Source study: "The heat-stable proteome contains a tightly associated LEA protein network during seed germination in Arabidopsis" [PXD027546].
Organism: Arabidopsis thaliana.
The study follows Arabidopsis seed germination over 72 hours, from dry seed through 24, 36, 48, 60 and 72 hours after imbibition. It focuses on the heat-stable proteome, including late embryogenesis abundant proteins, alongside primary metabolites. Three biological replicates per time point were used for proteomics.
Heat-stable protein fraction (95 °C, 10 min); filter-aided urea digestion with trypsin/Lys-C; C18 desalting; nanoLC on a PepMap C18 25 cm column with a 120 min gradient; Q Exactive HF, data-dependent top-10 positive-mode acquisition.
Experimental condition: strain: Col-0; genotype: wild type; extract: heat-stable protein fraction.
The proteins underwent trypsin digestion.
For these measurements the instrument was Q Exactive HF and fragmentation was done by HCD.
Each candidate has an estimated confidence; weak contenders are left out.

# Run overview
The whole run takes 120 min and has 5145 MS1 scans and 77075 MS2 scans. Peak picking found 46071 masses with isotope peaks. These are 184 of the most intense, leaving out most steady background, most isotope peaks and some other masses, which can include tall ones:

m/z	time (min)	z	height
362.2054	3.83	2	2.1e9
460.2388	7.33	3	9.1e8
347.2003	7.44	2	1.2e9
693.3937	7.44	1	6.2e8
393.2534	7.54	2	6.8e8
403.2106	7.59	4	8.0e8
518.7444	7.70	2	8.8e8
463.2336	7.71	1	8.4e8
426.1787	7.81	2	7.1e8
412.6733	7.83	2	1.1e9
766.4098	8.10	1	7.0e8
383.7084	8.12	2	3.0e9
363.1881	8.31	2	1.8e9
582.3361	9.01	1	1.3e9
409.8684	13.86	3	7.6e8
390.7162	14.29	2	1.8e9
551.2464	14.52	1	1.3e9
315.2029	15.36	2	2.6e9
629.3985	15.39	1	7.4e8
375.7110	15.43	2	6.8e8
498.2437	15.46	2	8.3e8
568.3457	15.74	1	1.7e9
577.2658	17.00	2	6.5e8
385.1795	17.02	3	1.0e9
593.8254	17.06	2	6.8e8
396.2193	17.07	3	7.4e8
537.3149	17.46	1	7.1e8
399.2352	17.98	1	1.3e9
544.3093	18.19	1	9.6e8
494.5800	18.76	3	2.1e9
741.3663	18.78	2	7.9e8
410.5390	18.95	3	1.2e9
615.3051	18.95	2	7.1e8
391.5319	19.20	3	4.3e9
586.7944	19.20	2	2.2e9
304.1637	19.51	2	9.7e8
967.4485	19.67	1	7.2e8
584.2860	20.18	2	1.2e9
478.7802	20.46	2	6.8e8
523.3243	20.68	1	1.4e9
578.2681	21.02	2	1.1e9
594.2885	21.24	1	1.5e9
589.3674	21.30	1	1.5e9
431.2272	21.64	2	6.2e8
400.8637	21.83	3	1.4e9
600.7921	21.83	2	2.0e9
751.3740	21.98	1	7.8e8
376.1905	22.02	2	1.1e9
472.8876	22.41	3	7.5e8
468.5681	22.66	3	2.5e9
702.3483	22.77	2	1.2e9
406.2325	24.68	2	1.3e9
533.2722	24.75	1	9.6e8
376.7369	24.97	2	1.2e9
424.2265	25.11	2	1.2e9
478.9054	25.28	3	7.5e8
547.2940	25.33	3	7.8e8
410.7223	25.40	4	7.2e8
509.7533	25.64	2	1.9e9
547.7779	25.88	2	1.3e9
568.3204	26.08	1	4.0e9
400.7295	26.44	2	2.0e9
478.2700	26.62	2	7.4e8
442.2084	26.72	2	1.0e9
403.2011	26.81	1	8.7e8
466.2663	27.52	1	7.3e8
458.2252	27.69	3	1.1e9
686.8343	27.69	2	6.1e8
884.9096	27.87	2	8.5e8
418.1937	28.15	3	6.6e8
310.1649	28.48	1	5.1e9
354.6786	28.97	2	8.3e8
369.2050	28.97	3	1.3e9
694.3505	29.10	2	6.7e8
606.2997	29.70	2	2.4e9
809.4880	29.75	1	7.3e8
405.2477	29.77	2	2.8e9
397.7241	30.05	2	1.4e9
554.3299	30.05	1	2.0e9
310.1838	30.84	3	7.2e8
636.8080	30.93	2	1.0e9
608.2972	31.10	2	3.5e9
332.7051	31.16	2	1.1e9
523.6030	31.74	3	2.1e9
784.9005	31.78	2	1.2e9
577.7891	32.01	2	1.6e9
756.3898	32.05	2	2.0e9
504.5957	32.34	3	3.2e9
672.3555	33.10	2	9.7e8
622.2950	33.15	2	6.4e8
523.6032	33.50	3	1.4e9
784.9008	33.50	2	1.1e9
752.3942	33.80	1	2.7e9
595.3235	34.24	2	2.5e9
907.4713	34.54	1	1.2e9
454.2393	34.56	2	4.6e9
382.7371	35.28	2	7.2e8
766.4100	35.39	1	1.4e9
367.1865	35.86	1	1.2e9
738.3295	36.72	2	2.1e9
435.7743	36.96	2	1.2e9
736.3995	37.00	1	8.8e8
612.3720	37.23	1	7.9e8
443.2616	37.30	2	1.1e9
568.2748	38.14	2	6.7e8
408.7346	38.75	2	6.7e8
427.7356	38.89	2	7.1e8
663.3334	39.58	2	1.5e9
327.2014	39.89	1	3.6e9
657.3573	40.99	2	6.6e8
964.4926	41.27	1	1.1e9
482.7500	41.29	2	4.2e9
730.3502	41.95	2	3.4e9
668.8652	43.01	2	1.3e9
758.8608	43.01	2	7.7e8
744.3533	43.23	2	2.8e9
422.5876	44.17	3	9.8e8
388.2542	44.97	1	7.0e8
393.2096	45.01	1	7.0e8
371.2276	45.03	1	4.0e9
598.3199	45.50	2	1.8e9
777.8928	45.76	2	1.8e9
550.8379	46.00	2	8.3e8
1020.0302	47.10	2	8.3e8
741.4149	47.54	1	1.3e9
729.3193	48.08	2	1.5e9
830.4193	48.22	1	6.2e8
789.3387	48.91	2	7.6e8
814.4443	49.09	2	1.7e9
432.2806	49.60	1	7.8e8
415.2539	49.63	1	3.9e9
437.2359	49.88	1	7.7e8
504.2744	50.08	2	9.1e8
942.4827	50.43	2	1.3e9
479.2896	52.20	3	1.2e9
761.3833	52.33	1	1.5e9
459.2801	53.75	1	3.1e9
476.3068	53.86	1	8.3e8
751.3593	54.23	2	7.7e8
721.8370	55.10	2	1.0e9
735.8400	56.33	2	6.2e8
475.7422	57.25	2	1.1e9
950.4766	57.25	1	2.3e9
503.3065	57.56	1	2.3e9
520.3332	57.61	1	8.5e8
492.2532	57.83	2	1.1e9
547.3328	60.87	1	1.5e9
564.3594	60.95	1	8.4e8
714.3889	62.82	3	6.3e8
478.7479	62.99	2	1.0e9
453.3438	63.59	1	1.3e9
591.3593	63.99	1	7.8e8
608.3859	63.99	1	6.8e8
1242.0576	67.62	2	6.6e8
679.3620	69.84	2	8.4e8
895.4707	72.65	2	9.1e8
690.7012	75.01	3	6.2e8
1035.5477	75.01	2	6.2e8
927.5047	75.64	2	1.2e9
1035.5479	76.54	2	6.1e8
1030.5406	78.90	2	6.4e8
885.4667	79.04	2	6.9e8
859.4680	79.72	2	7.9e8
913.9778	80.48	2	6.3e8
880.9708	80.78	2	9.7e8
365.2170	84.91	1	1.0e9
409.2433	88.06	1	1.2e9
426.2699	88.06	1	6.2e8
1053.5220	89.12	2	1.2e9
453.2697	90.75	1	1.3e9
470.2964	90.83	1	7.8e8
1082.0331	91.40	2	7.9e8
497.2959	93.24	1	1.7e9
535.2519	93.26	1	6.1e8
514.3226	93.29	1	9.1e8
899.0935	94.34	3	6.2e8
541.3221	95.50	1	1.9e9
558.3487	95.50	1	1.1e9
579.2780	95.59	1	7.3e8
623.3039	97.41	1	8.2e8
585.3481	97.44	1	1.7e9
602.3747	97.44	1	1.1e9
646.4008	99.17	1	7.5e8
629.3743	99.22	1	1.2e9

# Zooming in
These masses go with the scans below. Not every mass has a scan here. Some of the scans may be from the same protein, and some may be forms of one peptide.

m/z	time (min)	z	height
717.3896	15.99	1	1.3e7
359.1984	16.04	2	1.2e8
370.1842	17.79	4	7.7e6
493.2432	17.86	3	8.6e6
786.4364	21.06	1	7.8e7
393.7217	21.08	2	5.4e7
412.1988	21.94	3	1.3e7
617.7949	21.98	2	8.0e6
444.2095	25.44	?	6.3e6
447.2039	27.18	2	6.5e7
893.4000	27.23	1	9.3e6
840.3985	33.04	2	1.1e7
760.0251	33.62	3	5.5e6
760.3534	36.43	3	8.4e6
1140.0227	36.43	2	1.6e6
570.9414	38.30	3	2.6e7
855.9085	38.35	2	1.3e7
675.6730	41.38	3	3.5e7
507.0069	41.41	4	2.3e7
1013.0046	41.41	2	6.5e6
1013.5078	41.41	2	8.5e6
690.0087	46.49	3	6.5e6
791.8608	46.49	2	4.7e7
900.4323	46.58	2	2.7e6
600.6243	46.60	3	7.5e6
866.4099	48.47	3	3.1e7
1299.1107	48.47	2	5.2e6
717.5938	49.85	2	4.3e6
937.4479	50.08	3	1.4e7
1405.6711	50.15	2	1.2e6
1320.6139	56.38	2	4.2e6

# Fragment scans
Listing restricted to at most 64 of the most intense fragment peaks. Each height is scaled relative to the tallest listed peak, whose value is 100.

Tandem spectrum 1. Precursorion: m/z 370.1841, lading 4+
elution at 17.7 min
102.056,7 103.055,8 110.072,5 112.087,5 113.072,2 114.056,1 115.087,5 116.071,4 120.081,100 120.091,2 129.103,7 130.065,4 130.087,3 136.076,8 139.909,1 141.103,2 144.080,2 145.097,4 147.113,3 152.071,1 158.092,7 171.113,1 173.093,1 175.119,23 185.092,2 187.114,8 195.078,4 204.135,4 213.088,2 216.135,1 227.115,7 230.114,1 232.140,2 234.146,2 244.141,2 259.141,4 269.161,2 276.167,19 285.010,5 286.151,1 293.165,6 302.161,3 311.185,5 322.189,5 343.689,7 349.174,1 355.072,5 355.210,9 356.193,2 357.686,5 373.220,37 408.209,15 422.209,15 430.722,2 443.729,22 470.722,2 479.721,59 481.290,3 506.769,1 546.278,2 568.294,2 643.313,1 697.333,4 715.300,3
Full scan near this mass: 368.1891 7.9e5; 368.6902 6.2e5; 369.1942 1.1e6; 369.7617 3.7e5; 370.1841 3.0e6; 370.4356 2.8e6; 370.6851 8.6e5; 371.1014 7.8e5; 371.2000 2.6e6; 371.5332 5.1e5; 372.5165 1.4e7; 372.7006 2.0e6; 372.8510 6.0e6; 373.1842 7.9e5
Ions assigned:
mz,ion
175.119,y1 +R
276.167,y2 +T
373.220,y3 +P
187.114,y3++
244.141,b2 +SR
293.165,b5++ +QGR
357.686,b6++ +E
422.209,b7++ +E
479.721,b8++ +D
158.092,y1-NH3
259.141,y2-NH3
355.210,y3-H2O
356.193,y3-NH3
227.115,b2-NH3
568.294,b5-NH3
697.333,b6-NH3
349.174,b6-NH3++
286.151,int. RE
102.056,imm(E)
112.087,imm(R-NH3)
120.081,imm(F)
Best hit: SRQGREEDFPTR
Match probability: 99%
From: Low-temperature-induced 65 kDa protein (LTI65, Q04980)

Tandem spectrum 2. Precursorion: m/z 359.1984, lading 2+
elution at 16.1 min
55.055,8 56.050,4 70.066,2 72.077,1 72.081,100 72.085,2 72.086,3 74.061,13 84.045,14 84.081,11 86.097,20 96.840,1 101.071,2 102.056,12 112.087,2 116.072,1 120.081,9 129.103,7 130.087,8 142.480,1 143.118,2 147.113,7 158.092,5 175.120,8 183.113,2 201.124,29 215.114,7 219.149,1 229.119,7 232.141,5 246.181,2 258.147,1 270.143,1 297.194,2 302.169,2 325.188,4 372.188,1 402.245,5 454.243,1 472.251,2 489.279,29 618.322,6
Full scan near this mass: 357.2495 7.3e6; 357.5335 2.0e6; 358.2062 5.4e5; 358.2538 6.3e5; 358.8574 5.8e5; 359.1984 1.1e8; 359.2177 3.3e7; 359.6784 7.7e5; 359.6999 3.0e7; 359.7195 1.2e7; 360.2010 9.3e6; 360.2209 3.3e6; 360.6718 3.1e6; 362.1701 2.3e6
Ions assigned:
mz,ion
175.120,y1 +R
232.141,y2 +G
402.245,y4 +GL
489.279,y5 +S
618.322,y6 +E
229.119,b2 +VE
158.092,y1-NH3
215.114,y2-NH3
472.251,y5-NH3
201.124,a2
258.147,int. SGL
72.081,imm(V)
84.045,imm(E-H2O)
86.097,imm(L/I)
102.056,imm(E)
112.087,imm(R-NH3)
Best hit: VESGLGR
Match probability: 98%
From: Low-temperature-induced 65 kDa protein (LTI65, Q04980)

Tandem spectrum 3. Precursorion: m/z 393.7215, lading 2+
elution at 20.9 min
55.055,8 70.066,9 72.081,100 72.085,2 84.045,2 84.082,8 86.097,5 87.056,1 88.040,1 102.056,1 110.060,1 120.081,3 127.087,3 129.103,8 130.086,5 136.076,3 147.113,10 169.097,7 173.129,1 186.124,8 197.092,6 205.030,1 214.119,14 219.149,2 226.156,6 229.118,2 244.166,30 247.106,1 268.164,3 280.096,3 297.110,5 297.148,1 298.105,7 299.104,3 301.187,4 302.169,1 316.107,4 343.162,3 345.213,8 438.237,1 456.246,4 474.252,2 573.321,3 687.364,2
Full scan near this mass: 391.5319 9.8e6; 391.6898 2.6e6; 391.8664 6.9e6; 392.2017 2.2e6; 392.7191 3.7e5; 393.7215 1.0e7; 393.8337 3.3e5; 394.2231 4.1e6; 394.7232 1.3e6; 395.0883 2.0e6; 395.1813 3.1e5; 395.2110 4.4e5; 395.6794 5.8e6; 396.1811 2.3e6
Ions assigned:
mz,ion
147.113,y1 +K
244.166,y2 +P
345.213,y3 +T
474.252,y4 +E
573.321,y5 +V
687.364,y6 +N
214.119,b2 +VN
129.103,y1-H2O
130.086,y1-NH3
226.156,y2-H2O
456.246,y4-H2O
229.118,y4-NH3++
197.092,b2-NH3
186.124,a2
343.162,int. NVE
70.066,imm(P)
72.081,imm(V)
84.045,imm(E-H2O)
84.082,imm(K-NH3)
87.056,imm(N)
102.056,imm(E)
Best hit: VNVETPK
Match probability: 99%
From: Low-temperature-induced 65 kDa protein (LTI65, Q04980)

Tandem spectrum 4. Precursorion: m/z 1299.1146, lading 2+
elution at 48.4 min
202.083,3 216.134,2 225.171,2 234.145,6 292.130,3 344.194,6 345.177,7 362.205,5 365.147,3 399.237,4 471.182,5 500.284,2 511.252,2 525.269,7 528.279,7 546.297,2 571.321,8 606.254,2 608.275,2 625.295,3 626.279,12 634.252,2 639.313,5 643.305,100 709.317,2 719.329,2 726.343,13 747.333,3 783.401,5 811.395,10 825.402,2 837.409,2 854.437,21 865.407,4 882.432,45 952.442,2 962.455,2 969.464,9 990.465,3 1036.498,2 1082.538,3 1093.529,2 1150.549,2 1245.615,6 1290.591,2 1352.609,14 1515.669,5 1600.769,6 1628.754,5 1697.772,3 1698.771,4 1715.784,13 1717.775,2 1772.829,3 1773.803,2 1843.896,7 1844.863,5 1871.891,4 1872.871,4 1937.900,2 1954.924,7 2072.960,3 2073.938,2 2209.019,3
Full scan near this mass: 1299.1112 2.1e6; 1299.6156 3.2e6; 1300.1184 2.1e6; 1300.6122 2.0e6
Ions assigned:
mz,ion
234.145,y2 +SK
362.205,y3 +Q
525.269,y4 +Y
639.313,y5 +N
726.343,y6 +S
825.402,y7 +V
969.464,y9 +SG
1082.538,y10 +L
1245.615,y11 +Y
1954.924,y20
399.237,b3 +RLE
528.279,b4 +E
643.305,b5 +D
811.395,b7 +PA
882.432,b8 +A
1036.498,b10 +PG
1093.529,b11 +G
1150.549,b12 +G
1352.609,b14 +SD
1515.669,b15 +Y
1628.754,b16 +L
1715.784,b17 +S
1772.829,b18 +G
1871.891,b19 +V
2072.960,b21 +SN
216.134,y2-H2O
344.194,y3-H2O
345.177,y3-NH3
709.317,y6-NH3
952.442,y9-NH3
1937.900,y20-NH3
511.252,b4-NH3
625.295,b5-H2O
626.279,b5-NH3
865.407,b8-NH3
962.455,b9-NH3
1697.772,b17-H2O
1698.771,b17-NH3
500.284,a4
783.401,a7
854.437,a8
1600.769,a16
1290.591,prec-NH3++
202.083,int. SN
292.130,int. YQ
365.147,int. SNY
471.182,int. PGGGSD
Best hit: RLEEDPAAPGGGSDYLSGVSNYQSK
Match probability: 99%
From: Low-temperature-induced 65 kDa protein (LTI65, Q04980)

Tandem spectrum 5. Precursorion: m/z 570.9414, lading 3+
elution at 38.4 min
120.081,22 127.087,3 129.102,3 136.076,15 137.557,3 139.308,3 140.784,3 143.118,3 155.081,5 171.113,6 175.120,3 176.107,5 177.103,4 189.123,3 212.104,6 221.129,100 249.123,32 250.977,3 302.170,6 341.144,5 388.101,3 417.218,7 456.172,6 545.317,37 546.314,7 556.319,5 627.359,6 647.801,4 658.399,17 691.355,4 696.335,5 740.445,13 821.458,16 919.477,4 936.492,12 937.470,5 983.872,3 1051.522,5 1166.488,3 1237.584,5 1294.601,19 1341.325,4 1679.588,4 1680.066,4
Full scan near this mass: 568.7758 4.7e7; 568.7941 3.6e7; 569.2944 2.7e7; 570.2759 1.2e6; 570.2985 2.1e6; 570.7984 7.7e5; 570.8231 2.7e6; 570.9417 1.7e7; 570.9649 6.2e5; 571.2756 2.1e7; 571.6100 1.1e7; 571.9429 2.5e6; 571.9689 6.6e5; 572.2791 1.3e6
Ions assigned:
mz,ion
545.317,y5
658.399,y6 +L
821.458,y7 +Y
936.492,y8 +D
1051.522,y9 +D
1237.584,y11 +GE
1294.601,y12 +G
647.801,y12++
696.335,y13++ +P
249.123,b2 +TF
417.218,b4 +AP
1166.488,b11
129.102,y1-H2O
919.477,y8-NH3
221.129,a2
127.087,int. PG-CO
143.118,int. LG-CO
155.081,int. PG
171.113,int. LG
212.104,int. PGG
341.144,int. PGGE
456.172,int. PGGED
120.081,imm(F)
136.076,imm(Y)
Best hit: TFAPGGEDDYLGGQRK
Match probability: 99%
From: Low-temperature-induced 65 kDa protein (LTI65, Q04980)

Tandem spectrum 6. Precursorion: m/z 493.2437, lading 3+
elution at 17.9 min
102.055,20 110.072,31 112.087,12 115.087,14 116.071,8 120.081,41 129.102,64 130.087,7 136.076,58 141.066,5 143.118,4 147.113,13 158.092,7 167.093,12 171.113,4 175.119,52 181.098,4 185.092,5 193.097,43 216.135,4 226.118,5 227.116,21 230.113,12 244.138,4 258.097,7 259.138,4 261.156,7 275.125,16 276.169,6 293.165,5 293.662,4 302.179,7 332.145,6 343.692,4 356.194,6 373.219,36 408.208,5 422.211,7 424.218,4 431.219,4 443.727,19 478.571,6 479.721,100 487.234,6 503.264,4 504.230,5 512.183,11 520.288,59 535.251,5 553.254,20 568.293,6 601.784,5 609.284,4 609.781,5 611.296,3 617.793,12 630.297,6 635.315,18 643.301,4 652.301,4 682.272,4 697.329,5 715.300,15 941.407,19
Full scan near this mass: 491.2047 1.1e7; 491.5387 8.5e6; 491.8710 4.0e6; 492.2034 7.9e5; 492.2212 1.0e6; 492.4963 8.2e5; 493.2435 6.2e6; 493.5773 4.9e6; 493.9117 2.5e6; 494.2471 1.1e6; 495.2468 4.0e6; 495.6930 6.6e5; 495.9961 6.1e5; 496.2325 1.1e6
Same neutral mass as scan 1, at another charge and at about the same time. The peaks in common include scan 1's b2, b5++, b7++, b8++, y1, y2 and y3.
Ions assigned:
mz,ion
175.119,y1 +R
276.169,y2 +T
373.219,y3 +P
520.288,y4 +F
635.315,y5 +D
617.793,y10++
244.138,b2 +SR
293.165,b5++ +QGR
422.211,b7++ +EE
479.721,b8++ +D
553.254,b9++ +F
601.784,b10++ +P
652.301,b11++ +T
158.092,y1-NH3
259.138,y2-NH3
356.194,y3-NH3
503.264,y4-NH3
609.284,y10-NH3++
227.116,b2-NH3
568.293,b5-NH3
697.329,b6-NH3
941.407,b8-NH3
643.301,b11-H2O++
487.234,prec-H2O+++
102.055,imm(E)
112.087,imm(R-NH3)
120.081,imm(F)
609.781,y10-NH3++ 13C
Best hit: SRQGREEDFPTR
Match probability: 99%
From: Low-temperature-induced 65 kDa protein (LTI65, Q04980)

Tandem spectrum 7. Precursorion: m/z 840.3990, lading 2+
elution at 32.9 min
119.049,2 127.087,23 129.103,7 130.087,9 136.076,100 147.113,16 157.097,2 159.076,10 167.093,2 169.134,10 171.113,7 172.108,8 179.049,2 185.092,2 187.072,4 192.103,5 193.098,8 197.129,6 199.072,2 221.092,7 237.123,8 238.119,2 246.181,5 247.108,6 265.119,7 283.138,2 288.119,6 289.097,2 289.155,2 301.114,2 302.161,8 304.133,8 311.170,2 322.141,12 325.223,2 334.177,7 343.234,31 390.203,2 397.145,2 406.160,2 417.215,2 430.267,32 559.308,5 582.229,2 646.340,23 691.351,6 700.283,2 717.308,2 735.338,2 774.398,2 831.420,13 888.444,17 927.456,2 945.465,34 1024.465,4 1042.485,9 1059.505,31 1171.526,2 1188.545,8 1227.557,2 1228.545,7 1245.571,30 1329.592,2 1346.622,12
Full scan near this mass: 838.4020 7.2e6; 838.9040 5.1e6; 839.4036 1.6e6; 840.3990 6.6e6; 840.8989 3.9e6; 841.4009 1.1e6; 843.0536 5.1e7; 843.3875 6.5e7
Ions assigned:
mz,ion
147.113,y1 +K
246.181,y2 +V
343.234,y3 +P
430.267,y4 +S
559.308,y5 +E
646.340,y6 +S
774.398,y7 +Q
831.420,y8 +G
888.444,y9 +G
945.465,y10 +G
1059.505,y11 +N
1188.545,y12 +E
1245.571,y13 +G
1346.622,y14 +T
171.113,b2 +LG
334.177,b3 +Y
735.338,b7
129.103,y1-H2O
130.087,y1-NH3
325.223,y3-H2O
927.456,y10-H2O
1042.485,y11-NH3
1171.526,y12-NH3
1227.557,y13-H2O
1228.545,y13-NH3
1329.592,y14-NH3
417.215,b4-H2O
157.097,int. SP-CO
159.076,int. TG
169.134,int. PV-CO
185.092,int. SP
187.072,int. GE
193.098,int. GY-CO
197.129,int. PV
221.092,int. GY
237.123,int. YT-CO
247.108,int. YT-H2O
265.119,int. YT
288.119,int. TGE
301.114,int. GEN
322.141,int. GYT
136.076,imm(Y)
Best hit: LGYTGENGGGQSESPVK
Match probability: 99%
From: Low-temperature-induced 65 kDa protein (LTI65, Q04980)

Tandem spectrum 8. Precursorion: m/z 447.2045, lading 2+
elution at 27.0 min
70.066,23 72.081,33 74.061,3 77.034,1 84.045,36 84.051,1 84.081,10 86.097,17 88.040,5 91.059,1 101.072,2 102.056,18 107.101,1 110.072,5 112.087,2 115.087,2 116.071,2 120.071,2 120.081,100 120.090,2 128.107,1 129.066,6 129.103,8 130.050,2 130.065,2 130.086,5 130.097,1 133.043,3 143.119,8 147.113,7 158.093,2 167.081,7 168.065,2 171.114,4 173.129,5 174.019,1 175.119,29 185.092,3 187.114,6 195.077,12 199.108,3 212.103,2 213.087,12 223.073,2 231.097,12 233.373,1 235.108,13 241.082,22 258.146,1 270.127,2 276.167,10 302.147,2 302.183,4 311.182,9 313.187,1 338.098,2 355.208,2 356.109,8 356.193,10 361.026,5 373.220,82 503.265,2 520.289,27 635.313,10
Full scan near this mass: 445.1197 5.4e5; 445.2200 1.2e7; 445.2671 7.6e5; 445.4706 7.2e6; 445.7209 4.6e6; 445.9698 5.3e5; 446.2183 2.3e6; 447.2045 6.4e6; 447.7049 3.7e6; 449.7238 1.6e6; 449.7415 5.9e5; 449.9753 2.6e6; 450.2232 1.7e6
Against scan 1, this peptide measures about 584.31 Da lighter. Shared peaks include that scan's y1, y2 and y3.
Ions assigned:
mz,ion
175.119,y1 +R
276.167,y2 +T
373.220,y3 +P
520.289,y4 +F
635.313,y5 +D
158.093,y1-NH3
355.208,y3-H2O
356.193,y3-NH3
503.265,y4-NH3
241.082,b2-H2O
356.109,b3-H2O
102.056,a1
231.097,a2
171.114,int. PT-CO
199.108,int. PT
70.066,imm(P)
74.061,imm(T)
84.045,imm(E-H2O)
88.040,imm(D)
112.087,imm(R-NH3)
120.081,imm(F)
Best hit: EEDFPTR
Match probability: 98%
From: Low-temperature-induced 65 kDa protein (LTI65, Q04980)

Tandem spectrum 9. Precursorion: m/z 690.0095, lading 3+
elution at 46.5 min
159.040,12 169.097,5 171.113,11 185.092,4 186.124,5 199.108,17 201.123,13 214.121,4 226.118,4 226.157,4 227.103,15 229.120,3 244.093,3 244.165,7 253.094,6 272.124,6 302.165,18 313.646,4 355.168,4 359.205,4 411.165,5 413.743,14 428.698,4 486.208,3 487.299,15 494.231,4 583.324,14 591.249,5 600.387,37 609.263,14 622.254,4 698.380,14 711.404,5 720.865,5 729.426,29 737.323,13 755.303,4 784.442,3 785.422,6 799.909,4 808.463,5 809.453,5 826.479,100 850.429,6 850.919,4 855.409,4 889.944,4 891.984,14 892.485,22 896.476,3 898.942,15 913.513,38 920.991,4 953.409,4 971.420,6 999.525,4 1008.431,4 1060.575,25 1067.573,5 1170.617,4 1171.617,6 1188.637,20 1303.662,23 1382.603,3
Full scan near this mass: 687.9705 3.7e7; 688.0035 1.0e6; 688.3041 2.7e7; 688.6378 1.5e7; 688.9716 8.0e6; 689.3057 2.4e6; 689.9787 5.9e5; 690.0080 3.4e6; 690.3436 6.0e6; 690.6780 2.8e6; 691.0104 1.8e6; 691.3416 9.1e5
Ions assigned:
mz,ion
244.165,y2 +PK
487.299,y4 +SR
600.387,y5 +L
729.426,y6 +E
826.479,y7 +P
413.743,y7++
913.513,y8 +S
1060.575,y9 +F
1188.637,y10 +Q
1303.662,y11 +D
720.865,y12++ +H
799.909,y14++ +GT
850.429,y15++ +T
898.942,y16++ +P
159.040,b1 +[Carbamyl]-D
272.124,b2 +L
1008.431,b9
226.157,y2-H2O
808.463,y7-H2O
809.453,y7-NH3
896.476,y8-NH3
1170.617,y10-H2O
1171.617,y10-NH3
889.944,y16-H2O++
171.113,int. PT-CO
185.092,int. SP
199.108,int. PT
201.123,int. LS
227.103,int. PE
244.093,int. DQ
253.094,int. HD
411.165,int. GTHD
583.324,int. PELSR
609.263,int. PTGTHD
Best hit: [Carbamyl]-DLPTGTHDQFSPELSRPK
Match probability: 90%
From: Low-temperature-induced 65 kDa protein (LTI65, Q04980)

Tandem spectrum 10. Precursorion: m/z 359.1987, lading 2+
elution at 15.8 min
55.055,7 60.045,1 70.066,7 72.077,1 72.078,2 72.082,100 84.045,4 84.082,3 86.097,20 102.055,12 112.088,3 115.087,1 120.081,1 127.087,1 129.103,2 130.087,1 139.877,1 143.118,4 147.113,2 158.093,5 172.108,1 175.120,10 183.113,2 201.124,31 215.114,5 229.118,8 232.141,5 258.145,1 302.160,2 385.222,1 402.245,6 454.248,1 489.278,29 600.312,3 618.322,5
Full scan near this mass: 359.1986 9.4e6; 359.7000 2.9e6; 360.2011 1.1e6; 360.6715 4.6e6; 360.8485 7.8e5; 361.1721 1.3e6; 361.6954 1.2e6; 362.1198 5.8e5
Same precursor as scan 2 and at about the same time. Shared peaks include that scan's b2, y1, y2, y4, y5 and y6.
Ions assigned:
mz,ion
175.120,y1 +R
232.141,y2 +G
402.245,y4 +GL
489.278,y5 +S
618.322,y6 +E
229.118,b2 +VE
158.093,y1-NH3
215.114,y2-NH3
385.222,y4-NH3
600.312,y6-H2O
201.124,a2
258.145,int. SGL
60.045,imm(S)
72.082,imm(V)
84.045,imm(E-H2O)
86.097,imm(L/I)
102.055,imm(E)
112.088,imm(R-NH3)
Best hit: VESGLGR
Match probability: 99%
From: Low-temperature-induced 65 kDa protein (LTI65, Q04980)

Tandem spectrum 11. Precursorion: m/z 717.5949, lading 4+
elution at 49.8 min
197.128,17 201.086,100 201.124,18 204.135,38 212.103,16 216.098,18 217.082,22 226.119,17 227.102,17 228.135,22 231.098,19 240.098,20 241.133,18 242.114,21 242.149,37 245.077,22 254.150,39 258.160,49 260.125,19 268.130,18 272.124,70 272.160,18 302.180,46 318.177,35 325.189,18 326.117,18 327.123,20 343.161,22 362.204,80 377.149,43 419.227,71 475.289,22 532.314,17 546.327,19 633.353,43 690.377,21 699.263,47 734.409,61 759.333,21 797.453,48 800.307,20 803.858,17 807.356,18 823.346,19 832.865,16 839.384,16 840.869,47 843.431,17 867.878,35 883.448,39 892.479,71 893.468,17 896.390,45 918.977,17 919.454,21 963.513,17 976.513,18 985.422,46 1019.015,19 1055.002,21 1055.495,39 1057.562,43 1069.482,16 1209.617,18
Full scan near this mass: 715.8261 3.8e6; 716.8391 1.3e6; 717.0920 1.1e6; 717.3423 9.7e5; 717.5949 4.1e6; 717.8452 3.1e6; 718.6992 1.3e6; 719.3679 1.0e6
Ions assigned:
mz,ion
362.204,y3 +TNK
475.289,y4 +I
546.327,y5 +A
633.353,y6 +S
734.409,y7 +T
892.479,y9 +SA
963.513,y10 +A
245.077,b2 +DE
699.263,b6
800.307,b7 +T
985.422,b8 +K[Carbamidomethyl]
896.390,b15++
759.333,b13-NH3++
823.346,b14-H2O++
217.082,a2
242.114,int. SAT-H2O
254.150,int. LAS-H2O
260.125,int. SAT
272.160,int. LAS
Best hit: DESTHETK[Carbamidomethyl]PSTYTEQLASATSAITNK
Match probability: 35%
From: Low-temperature-induced 65 kDa protein (LTI65, Q04980), if the peptide is right

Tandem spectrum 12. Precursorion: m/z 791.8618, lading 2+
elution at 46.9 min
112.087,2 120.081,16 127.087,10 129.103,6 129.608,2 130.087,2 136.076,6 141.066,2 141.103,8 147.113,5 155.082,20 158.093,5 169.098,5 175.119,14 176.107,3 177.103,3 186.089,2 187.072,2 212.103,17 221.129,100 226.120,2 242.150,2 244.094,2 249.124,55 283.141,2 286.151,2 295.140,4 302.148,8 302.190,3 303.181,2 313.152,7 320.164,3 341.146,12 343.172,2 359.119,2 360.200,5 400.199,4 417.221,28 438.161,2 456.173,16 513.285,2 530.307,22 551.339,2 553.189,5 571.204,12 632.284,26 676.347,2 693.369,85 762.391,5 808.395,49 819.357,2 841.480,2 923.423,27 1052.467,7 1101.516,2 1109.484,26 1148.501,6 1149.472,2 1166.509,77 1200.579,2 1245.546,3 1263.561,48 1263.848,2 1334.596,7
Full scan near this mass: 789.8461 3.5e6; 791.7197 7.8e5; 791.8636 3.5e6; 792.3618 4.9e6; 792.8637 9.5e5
Against scan 5, the neutral mass is about 128.09 Da lighter. Shared peaks include scan 5's b2 and b11. Shifted by that mass: scan 5's y6 to 530.307 (y5 here), y7 to 693.369 (y6 here), y8 to 808.395 (y7 here), y9 to 923.423 (y8 here), y11 to 1109.484 (y10 here).
Ions assigned:
mz,ion
175.119,y1 +R
303.181,y2 +Q
360.200,y3 +G
530.307,y5 +LG
693.369,y6 +Y
808.395,y7 +D
923.423,y8 +D
1052.467,y9 +E
1109.484,y10 +G
1263.561,y12 +PG
632.284,y12++
1334.596,y13 +A
249.124,b2 +TF
320.164,b3 +A
1166.509,b11
158.093,y1-NH3
286.151,y2-NH3
343.172,y3-NH3
400.199,y4-NH3
513.285,y5-NH3
676.347,y6-NH3
1149.472,y11-NH3
1245.546,y12-H2O
302.148,b3-H2O
1148.501,b11-H2O
221.129,a2
127.087,int. PG-CO
141.103,int. AP-CO
155.082,int. PG
169.098,int. AP
186.089,int. GQ
187.072,int. GE
212.103,int. PGG
226.120,int. APG
244.094,int. GGE
283.141,int. APGG
341.146,int. PGGE
359.119,int. GGED
456.173,int. PGGED
571.204,int. PGGEDD
112.087,imm(R-NH3)
120.081,imm(F)
136.076,imm(Y)
Best hit: TFAPGGEDDYLGGQR
Match probability: 99%
From: Low-temperature-induced 65 kDa protein (LTI65, Q04980)

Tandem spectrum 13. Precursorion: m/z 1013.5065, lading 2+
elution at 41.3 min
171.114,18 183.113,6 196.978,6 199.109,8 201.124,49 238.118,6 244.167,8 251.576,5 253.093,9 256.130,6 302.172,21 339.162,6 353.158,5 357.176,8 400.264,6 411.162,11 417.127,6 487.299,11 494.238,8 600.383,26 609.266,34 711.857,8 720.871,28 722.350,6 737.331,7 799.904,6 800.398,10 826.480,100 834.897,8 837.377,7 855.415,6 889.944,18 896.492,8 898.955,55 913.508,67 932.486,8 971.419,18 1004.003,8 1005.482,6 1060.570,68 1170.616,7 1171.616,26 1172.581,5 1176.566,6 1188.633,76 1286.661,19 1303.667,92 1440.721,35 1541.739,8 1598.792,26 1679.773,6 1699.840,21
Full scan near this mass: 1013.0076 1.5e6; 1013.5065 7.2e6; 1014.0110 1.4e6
Ions assigned:
mz,ion
244.167,y2 +PK
400.264,y3 +R
487.299,y4 +S
600.383,y5 +L
826.480,y7 +PE
913.508,y8 +S
1060.570,y9 +F
1188.633,y10 +Q
1303.667,y11 +D
1440.721,y12 +H
720.871,y12++
1598.792,y14 +GT
799.904,y14++
1699.840,y15 +T
898.955,y16++ +P
722.350,b7
837.377,b8 +D
896.492,y8-NH3
1170.616,y10-H2O
1171.616,y10-NH3
1286.661,y11-NH3
711.857,y12-H2O++
889.944,y16-H2O++
201.124,a2
1004.003,prec-H2O++
171.114,int. PT-CO
199.109,int. PT
238.118,int. PTG-H2O
253.093,int. HD
256.130,int. PTG
357.176,int. PTGT
411.162,int. GTHD
494.238,int. PTGTH
609.266,int. PTGTHD
Best hit: DLPTGTHDQFSPELSRPK isolated at M+1
Match probability: 99%
From: Low-temperature-induced 65 kDa protein (LTI65, Q04980)

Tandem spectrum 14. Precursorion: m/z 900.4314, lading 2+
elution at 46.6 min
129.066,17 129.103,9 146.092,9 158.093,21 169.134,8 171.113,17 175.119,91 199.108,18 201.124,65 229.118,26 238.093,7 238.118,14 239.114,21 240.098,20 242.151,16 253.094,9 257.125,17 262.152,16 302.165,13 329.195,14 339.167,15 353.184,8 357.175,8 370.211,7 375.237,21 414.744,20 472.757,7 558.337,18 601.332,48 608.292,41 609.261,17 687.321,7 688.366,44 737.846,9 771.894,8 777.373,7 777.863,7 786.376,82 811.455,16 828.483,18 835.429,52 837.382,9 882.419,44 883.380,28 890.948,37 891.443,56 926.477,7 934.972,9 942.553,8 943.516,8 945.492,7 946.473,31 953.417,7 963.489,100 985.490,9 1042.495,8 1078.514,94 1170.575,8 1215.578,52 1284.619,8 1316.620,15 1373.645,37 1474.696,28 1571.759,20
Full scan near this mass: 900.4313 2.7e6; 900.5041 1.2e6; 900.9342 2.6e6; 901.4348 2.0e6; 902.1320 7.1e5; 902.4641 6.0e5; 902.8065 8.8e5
Ions assigned:
mz,ion
175.119,y1 +R
262.152,y2 +S
375.237,y3 +L
601.332,y5 +PE
688.366,y6 +S
835.429,y7 +F
963.489,y8 +Q
1078.514,y9 +D
1215.578,y10 +H
608.292,y10++
1316.620,y11 +T
1373.645,y12 +G
687.321,y12++
1474.696,y13 +T
737.846,y13++
1571.759,y14 +P
786.376,y14++
229.118,b2 +DL
837.382,b8
158.093,y1-NH3
945.492,y8-H2O
946.473,y8-NH3
777.373,y14-H2O++
777.863,y14-NH3++
201.124,a2
171.113,int. PT-CO
199.108,int. PT
239.114,int. TH
253.094,int. HD
357.175,int. PTGT
609.261,int. PTGTHD
Best hit: DLPTGTHDQFSPELSR
Match probability: 99%
From: Low-temperature-induced 65 kDa protein (LTI65, Q04980)

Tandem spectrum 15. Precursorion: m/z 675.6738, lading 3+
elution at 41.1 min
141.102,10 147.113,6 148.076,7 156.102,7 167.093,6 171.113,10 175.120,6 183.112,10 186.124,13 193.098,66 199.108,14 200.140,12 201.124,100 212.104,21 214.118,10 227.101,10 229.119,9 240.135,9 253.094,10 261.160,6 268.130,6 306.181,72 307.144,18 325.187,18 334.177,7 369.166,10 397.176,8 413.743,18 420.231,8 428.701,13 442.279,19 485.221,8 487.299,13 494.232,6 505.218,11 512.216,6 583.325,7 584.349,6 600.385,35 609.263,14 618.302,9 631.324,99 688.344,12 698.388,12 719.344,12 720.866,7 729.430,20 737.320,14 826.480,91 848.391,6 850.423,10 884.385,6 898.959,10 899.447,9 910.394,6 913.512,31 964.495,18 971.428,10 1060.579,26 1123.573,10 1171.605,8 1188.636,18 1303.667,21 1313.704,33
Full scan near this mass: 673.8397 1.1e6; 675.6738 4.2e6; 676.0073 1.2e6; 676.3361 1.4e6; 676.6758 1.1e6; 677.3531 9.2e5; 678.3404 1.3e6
Relative to scan 9, this peptide measures about 43.01 Da lighter. Recurring here: that scan's y7++, y8, y9, y10, y11, y12++, y15++ and y16++. Moved by the same mass: scan 9's b2 to 229.119.
Ions assigned:
mz,ion
147.113,y1 +K
487.299,y4 +SRP
600.385,y5 +L
729.430,y6 +E
826.480,y7 +P
413.743,y7++
913.512,y8 +S
1060.579,y9 +F
1188.636,y10 +Q
1303.667,y11 +D
720.866,y12++ +H
850.423,y15++ +TGT
898.959,y16++ +P
229.119,b2 +DL
1171.605,y10-NH3
201.124,a2
583.325,int. PELSR
609.263,int. PTGTHD
Best hit: DLPTGTHDQFSPELSRPK
Match probability: 99%
From: Low-temperature-induced 65 kDa protein (LTI65, Q04980)

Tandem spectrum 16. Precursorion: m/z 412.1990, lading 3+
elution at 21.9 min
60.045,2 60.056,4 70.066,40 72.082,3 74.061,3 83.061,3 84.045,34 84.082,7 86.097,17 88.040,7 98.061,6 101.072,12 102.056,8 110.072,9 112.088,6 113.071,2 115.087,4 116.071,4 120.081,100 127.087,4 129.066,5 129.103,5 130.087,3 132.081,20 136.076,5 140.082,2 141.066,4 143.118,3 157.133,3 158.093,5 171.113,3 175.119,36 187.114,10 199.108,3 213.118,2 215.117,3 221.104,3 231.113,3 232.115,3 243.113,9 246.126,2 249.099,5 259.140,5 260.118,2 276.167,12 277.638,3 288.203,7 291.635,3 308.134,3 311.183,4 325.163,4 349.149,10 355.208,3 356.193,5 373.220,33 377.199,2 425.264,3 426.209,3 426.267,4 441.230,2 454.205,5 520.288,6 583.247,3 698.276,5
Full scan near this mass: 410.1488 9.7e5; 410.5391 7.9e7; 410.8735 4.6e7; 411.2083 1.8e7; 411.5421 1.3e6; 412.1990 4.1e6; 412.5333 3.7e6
Compared with scan 1, this peptide measures about 243.13 Da lighter. The peaks in common include scan 1's y1, y2, y3 and y3++.
Ions assigned:
mz,ion
175.119,y1 +R
276.167,y2 +T
373.220,y3 +P
187.114,y3++
520.288,y4 +F
259.140,y2-NH3
355.208,y3-H2O
356.193,y3-NH3
325.163,b3-NH3
454.205,b4-NH3
583.247,b5-NH3
291.635,b5-H2O++
698.276,b6-NH3
349.149,b6-H2O++
101.072,a1
158.093,a2
171.113,int. PT-CO
199.108,int. PT
70.066,imm(P)
74.061,imm(T)
84.045,imm(E-H2O)
88.040,imm(D)
102.056,imm(E)
112.088,imm(R-NH3)
120.081,imm(F)
Best hit: QGREEDFPTR
Match probability: 90%
From: Low-temperature-induced 65 kDa protein (LTI65, Q04980)

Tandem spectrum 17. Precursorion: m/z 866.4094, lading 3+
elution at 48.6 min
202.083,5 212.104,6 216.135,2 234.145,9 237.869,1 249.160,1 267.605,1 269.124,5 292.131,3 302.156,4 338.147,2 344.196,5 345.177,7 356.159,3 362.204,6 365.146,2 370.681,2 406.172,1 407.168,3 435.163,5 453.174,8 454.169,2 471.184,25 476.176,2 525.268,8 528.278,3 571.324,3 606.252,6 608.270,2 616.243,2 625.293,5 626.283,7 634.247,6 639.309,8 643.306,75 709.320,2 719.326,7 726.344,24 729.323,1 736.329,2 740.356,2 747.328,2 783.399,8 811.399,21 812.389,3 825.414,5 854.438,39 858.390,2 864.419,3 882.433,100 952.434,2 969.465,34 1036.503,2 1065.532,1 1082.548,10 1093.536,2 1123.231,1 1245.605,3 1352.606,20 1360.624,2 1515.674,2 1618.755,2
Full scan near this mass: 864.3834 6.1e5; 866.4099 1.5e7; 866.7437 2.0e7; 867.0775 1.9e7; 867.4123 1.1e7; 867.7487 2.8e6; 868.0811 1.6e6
The same neutral mass as scan 4, at another charge and at about the same time. Recurring here: that scan's y3, y4, y5, y6, y7, y9, y10 and y11.
Ions assigned:
mz,ion
234.145,y2 +SK
362.204,y3 +Q
525.268,y4 +Y
639.309,y5 +N
726.344,y6 +S
825.414,y7 +V
969.465,y9 +SG
1082.548,y10 +L
1245.605,y11 +Y
1360.624,y12 +D
1618.755,y16
528.278,b4
643.306,b5 +D
740.356,b6 +P
370.681,b6++
811.399,b7 +A
882.433,b8 +A
1036.503,b10 +PG
1093.536,b11 +G
1352.606,b14 +GSD
1515.674,b15 +Y
858.390,b17++ +LS
216.135,y2-H2O
344.196,y3-H2O
345.177,y3-NH3
709.320,y6-NH3
952.434,y9-NH3
1065.532,y10-NH3
625.293,b5-H2O
626.283,b5-NH3
864.419,b8-H2O
783.399,a7
854.438,a8
202.083,int. SN
212.104,int. PGG
269.124,int. PGGG
292.131,int. YQ
356.159,int. PGGGS
365.146,int. SNY
406.172,int. NYQ
471.184,int. PGGGSD
Best hit: RLEEDPAAPGGGSDYLSGVSNYQSK
Match probability: 99%
From: Low-temperature-induced 65 kDa protein (LTI65, Q04980)

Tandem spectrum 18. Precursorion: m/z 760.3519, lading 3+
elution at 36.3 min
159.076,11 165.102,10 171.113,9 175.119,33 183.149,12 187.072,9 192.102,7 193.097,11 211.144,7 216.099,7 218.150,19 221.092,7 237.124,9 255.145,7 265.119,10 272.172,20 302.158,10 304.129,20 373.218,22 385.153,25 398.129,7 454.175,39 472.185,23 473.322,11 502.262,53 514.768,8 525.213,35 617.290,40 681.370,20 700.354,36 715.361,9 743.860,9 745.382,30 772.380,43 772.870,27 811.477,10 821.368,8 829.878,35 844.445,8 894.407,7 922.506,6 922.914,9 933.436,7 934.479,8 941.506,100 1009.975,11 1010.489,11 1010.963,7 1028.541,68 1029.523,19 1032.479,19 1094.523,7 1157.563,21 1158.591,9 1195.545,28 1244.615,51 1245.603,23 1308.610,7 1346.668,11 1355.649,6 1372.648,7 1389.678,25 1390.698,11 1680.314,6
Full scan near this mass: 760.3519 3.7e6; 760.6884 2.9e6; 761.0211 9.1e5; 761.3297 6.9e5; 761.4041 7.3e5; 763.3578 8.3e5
Ions assigned:
mz,ion
175.119,y1 +R
272.172,y2 +P
373.218,y3 +T
502.262,y4 +E
617.290,y5 +D
745.382,y6 +K
844.445,y7 +V
941.506,y8 +P
1028.541,y9 +S
514.768,y9++
1157.563,y10 +E
1244.615,y11 +S
1372.648,y12 +Q
715.361,y13++ +G
743.860,y14++ +G
772.380,y15++ +G
829.878,y16++ +N[Deamidated]
894.407,y17++ +E
922.914,y18++ +G
171.113,b2 +LG
255.145,y2-NH3
1355.649,y12-NH3
821.368,y16-NH3++
159.076,int. TG
187.072,int. GE
193.097,int. GY-CO
216.099,int. QS
221.092,int. GY
237.124,int. YT-CO
265.119,int. YT
Best hit: LGYTGEN[Deamidated]GGGQSESPVKDETPR
Match probability: 95%
From: Low-temperature-induced 65 kDa protein (LTI65, Q04980)

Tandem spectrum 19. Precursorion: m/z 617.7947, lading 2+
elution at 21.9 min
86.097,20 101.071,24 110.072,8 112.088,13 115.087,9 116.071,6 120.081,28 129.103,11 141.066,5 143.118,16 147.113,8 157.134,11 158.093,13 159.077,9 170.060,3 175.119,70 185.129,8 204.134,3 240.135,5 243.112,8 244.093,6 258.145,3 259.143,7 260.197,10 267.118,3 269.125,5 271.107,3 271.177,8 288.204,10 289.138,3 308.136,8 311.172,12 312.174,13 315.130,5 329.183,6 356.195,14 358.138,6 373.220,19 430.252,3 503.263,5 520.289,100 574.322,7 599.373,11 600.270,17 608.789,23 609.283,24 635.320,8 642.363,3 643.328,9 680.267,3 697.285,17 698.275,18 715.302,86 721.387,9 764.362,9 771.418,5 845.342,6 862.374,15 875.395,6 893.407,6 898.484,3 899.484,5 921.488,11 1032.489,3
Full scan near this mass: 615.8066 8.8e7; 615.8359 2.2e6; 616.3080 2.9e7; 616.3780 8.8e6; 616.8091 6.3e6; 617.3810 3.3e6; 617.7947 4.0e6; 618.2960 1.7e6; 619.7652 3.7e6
The same neutral mass as scan 16, in a different charge state and at about the same time. Shared peaks include scan 16's y1, y3 and y4.
Ions assigned:
mz,ion
175.119,y1 +R
373.220,y3 +PT
520.289,y4 +F
635.320,y5 +D
764.362,y6 +E
893.407,y7 +E
600.270,b5
715.302,b6 +D
862.374,b7 +F
259.143,y2-NH3
356.195,y3-NH3
503.263,y4-NH3
875.395,y7-H2O
1032.489,y8-NH3
697.285,b6-H2O
698.275,b6-NH3
845.342,b7-NH3
101.071,a1
158.093,a2
608.789,prec-H2O++
609.283,prec-NH3++
112.088,imm(R-NH3)
120.081,imm(F)
Best hit: QGREEDFPTR
Match probability: 99%
From: Low-temperature-induced 65 kDa protein (LTI65, Q04980)

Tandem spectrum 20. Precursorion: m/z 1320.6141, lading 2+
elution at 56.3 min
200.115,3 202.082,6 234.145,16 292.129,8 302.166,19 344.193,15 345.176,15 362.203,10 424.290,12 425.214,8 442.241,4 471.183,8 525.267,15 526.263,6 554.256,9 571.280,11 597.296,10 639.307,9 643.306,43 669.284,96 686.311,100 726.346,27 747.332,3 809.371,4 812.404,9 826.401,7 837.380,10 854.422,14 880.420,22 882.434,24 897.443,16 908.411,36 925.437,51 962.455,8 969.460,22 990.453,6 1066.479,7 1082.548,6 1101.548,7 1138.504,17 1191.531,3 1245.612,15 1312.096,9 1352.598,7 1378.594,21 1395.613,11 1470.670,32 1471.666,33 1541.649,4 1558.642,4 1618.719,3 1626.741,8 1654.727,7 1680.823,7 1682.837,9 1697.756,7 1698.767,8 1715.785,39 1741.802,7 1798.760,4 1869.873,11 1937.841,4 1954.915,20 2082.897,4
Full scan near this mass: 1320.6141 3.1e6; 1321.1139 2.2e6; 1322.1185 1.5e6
Compared with scan 4, this peptide measures about 43.00 Da heavier. The peaks in common include scan 4's y3, y4, y5, y6, y9, y10, y11 and y20. Moved by the same mass: scan 4's b3 to 442.241, b4 to 571.280, b5 to 686.311, b8 to 925.437, b14 to 1395.613.
Ions assigned:
mz,ion
234.145,y2 +SK
362.203,y3 +Q
525.267,y4 +Y
639.307,y5 +N
726.346,y6 +S
882.434,y8 +GV
969.460,y9 +S
1082.548,y10 +L
1245.612,y11 +Y
1715.785,y17
1954.915,y20 +PAA
200.115,b1 +[Carbamyl]-R
442.241,b3 +LE
571.280,b4 +E
686.311,b5 +D
925.437,b8 +PAA
1395.613,b14
908.411,b18++
344.193,y3-H2O
345.176,y3-NH3
1698.767,y17-NH3
425.214,b3-NH3
554.256,b4-NH3
669.284,b5-NH3
837.380,b7-NH3
1378.594,b14-NH3
1541.649,b15-NH3
1654.727,b16-NH3
897.443,a8
1312.096,prec-NH3++
202.082,int. SN
292.129,int. YQ
471.183,int. PGGGSD
Best hit: [Carbamyl]-RLEEDPAAPGGGSDYLSGVSNYQSK
Match probability: 90%
From: Low-temperature-induced 65 kDa protein (LTI65, Q04980)

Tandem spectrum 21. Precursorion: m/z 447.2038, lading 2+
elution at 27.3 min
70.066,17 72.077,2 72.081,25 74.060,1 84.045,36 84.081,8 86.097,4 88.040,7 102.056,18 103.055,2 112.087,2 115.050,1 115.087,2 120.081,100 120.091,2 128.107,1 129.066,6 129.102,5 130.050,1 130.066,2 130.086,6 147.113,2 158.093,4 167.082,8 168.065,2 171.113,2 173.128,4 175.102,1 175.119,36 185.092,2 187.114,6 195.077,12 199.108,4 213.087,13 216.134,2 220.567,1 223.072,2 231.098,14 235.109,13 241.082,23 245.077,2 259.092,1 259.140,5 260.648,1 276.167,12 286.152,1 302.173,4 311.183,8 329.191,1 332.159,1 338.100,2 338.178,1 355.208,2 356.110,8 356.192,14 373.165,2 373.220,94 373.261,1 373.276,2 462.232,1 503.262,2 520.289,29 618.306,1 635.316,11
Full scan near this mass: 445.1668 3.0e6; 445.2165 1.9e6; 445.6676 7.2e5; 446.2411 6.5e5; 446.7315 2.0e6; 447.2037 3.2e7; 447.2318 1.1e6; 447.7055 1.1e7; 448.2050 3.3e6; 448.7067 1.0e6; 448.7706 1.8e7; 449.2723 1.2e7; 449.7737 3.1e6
Same precursor as scan 8 and at about the same time. Recurring here: that scan's y1, y2, y3, y4 and y5.
Ions assigned:
mz,ion
175.119,y1 +R
276.167,y2 +T
373.220,y3 +P
520.289,y4 +F
260.648,y4++
635.316,y5 +D
259.092,b2 +EE
158.093,y1-NH3
259.140,y2-NH3
355.208,y3-H2O
356.192,y3-NH3
503.262,y4-NH3
241.082,b2-H2O
356.110,b3-H2O
102.056,a1
231.098,a2
171.113,int. PT-CO
199.108,int. PT
245.077,int. ED
70.066,imm(P)
74.060,imm(T)
84.045,imm(E-H2O)
88.040,imm(D)
112.087,imm(R-NH3)
120.081,imm(F)
Best hit: EEDFPTR
Match probability: 99%
From: Low-temperature-induced 65 kDa protein (LTI65, Q04980)

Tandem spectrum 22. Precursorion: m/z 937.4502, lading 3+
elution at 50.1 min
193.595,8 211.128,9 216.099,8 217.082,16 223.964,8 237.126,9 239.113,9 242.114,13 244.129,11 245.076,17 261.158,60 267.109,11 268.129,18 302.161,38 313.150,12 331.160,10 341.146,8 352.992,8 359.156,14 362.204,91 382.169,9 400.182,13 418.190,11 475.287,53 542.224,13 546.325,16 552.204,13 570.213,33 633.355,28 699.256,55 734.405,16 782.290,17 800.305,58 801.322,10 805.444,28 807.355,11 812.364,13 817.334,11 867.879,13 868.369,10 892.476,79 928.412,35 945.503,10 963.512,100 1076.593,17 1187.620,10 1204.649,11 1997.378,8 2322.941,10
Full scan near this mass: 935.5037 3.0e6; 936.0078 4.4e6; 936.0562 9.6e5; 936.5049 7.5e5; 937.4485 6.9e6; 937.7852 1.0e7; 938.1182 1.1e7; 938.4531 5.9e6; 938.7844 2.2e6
Ions assigned:
mz,ion
261.158,y2 +NK
362.204,y3 +T
475.287,y4 +I
546.325,y5 +A
633.355,y6 +S
734.405,y7 +T
805.444,y8 +A
892.476,y9 +S
963.512,y10 +A
1076.593,y11 +L
1204.649,y12 +Q
245.076,b2 +DE
570.213,b5 +STH
699.256,b6 +E
800.305,b7 +T
928.412,b8 +K
867.879,b15++
244.129,y2-NH3
945.503,y10-H2O
1187.620,y12-NH3
552.204,b5-H2O
782.290,b7-H2O
217.082,a2
542.224,a5
216.099,int. TN
239.113,int. TH
267.109,int. HE
331.160,int. ASAT
341.146,int. TEQ-H2O
359.156,int. TEQ
Best hit: DESTHETKPSTYTEQLASATSAITNK
Match probability: 99%
From: Low-temperature-induced 65 kDa protein (LTI65, Q04980)

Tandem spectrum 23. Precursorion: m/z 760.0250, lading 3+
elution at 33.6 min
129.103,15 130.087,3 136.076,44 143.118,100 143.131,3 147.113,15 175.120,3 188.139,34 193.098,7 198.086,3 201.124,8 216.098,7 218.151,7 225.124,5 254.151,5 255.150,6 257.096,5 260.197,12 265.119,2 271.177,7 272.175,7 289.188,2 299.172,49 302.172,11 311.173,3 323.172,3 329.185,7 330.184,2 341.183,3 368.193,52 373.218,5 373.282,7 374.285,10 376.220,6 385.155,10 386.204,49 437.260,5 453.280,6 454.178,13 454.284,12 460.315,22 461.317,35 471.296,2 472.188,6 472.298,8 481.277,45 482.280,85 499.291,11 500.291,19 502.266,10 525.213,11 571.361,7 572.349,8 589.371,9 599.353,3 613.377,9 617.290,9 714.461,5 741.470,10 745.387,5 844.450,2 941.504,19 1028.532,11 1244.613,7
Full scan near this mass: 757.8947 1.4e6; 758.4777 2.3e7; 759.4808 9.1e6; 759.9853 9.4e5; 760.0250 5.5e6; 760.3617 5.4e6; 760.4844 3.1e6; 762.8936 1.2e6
Against scan 18, this peptide measures about 0.98 Da lighter. Recurring here: scan 18's y3, y4, y5, y6, y7, y8, y9 and y11.
Ions assigned:
mz,ion
175.120,y1 +R
272.175,y2 +P
373.218,y3 +T
502.266,y4 +E
617.290,y5 +D
745.387,y6 +K
844.450,y7 +V
941.504,y8 +P
1028.532,y9 +S
1244.613,y11 +SE
143.118,a2
136.076,imm(Y)
Best hit: LGYTGENGGGQSESPVKDETPR
Match probability: 90%
From: Low-temperature-induced 65 kDa protein (LTI65, Q04980)

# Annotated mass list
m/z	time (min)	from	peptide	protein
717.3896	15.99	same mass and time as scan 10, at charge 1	VESGLGR	LTI65
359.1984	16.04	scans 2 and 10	VESGLGR	LTI65
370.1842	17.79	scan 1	SRQGREEDFPTR	LTI65
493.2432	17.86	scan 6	SRQGREEDFPTR	LTI65
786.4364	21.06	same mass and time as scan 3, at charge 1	VNVETPK	LTI65
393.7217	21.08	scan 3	VNVETPK	LTI65
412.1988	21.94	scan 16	QGREEDFPTR	LTI65
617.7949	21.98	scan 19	QGREEDFPTR	LTI65
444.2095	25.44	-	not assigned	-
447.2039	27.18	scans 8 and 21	EEDFPTR	LTI65
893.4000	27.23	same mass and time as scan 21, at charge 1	EEDFPTR	LTI65
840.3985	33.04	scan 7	LGYTGENGGGQSESPVK	LTI65
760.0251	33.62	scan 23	LGYTGENGGGQSESPVKDETPR	LTI65
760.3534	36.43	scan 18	LGYTGEN[Deamidated]GGGQSESPVKDETPR	LTI65
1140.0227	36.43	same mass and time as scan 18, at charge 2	LGYTGEN[Deamidated]GGGQSESPVKDETPR	LTI65
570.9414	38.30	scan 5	TFAPGGEDDYLGGQRK	LTI65
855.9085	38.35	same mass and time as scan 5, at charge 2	TFAPGGEDDYLGGQRK	LTI65
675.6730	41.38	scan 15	DLPTGTHDQFSPELSRPK	LTI65
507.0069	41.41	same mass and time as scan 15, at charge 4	DLPTGTHDQFSPELSRPK	LTI65
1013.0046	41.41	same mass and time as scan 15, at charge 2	DLPTGTHDQFSPELSRPK	LTI65
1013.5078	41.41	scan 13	DLPTGTHDQFSPELSRPK isolated at M+1	LTI65
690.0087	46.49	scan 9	[Carbamyl]-DLPTGTHDQFSPELSRPK	LTI65
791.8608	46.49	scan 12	TFAPGGEDDYLGGQR	LTI65
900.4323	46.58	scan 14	DLPTGTHDQFSPELSR	LTI65
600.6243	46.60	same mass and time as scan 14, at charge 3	DLPTGTHDQFSPELSR	LTI65
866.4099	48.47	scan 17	RLEEDPAAPGGGSDYLSGVSNYQSK	LTI65
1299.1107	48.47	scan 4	RLEEDPAAPGGGSDYLSGVSNYQSK	LTI65
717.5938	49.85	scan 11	DESTHETK[Carbamidomethyl]PSTYTEQLASATSAITNK (only a guess)	LTI65, if the peptide is right
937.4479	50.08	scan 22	DESTHETKPSTYTEQLASATSAITNK	LTI65
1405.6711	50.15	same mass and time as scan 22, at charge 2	DESTHETKPSTYTEQLASATSAITNK	LTI65
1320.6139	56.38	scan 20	[Carbamyl]-RLEEDPAAPGGGSDYLSGVSNYQSK	LTI65

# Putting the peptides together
- Scans 1, 2, 3, 4, 5, 6, 7, 8, 9, 10, 12, 13, 14, 15, 16, 17, 18, 19, 20, 21, 22 and 23: 13 peptides of Low-temperature-induced 65 kDa protein (LTI65, Q04980). These scans cover residues 205-252, 286-297, 337-361, 371-396 and 408-429 of its 619 residues. Scan 11 may belong here too.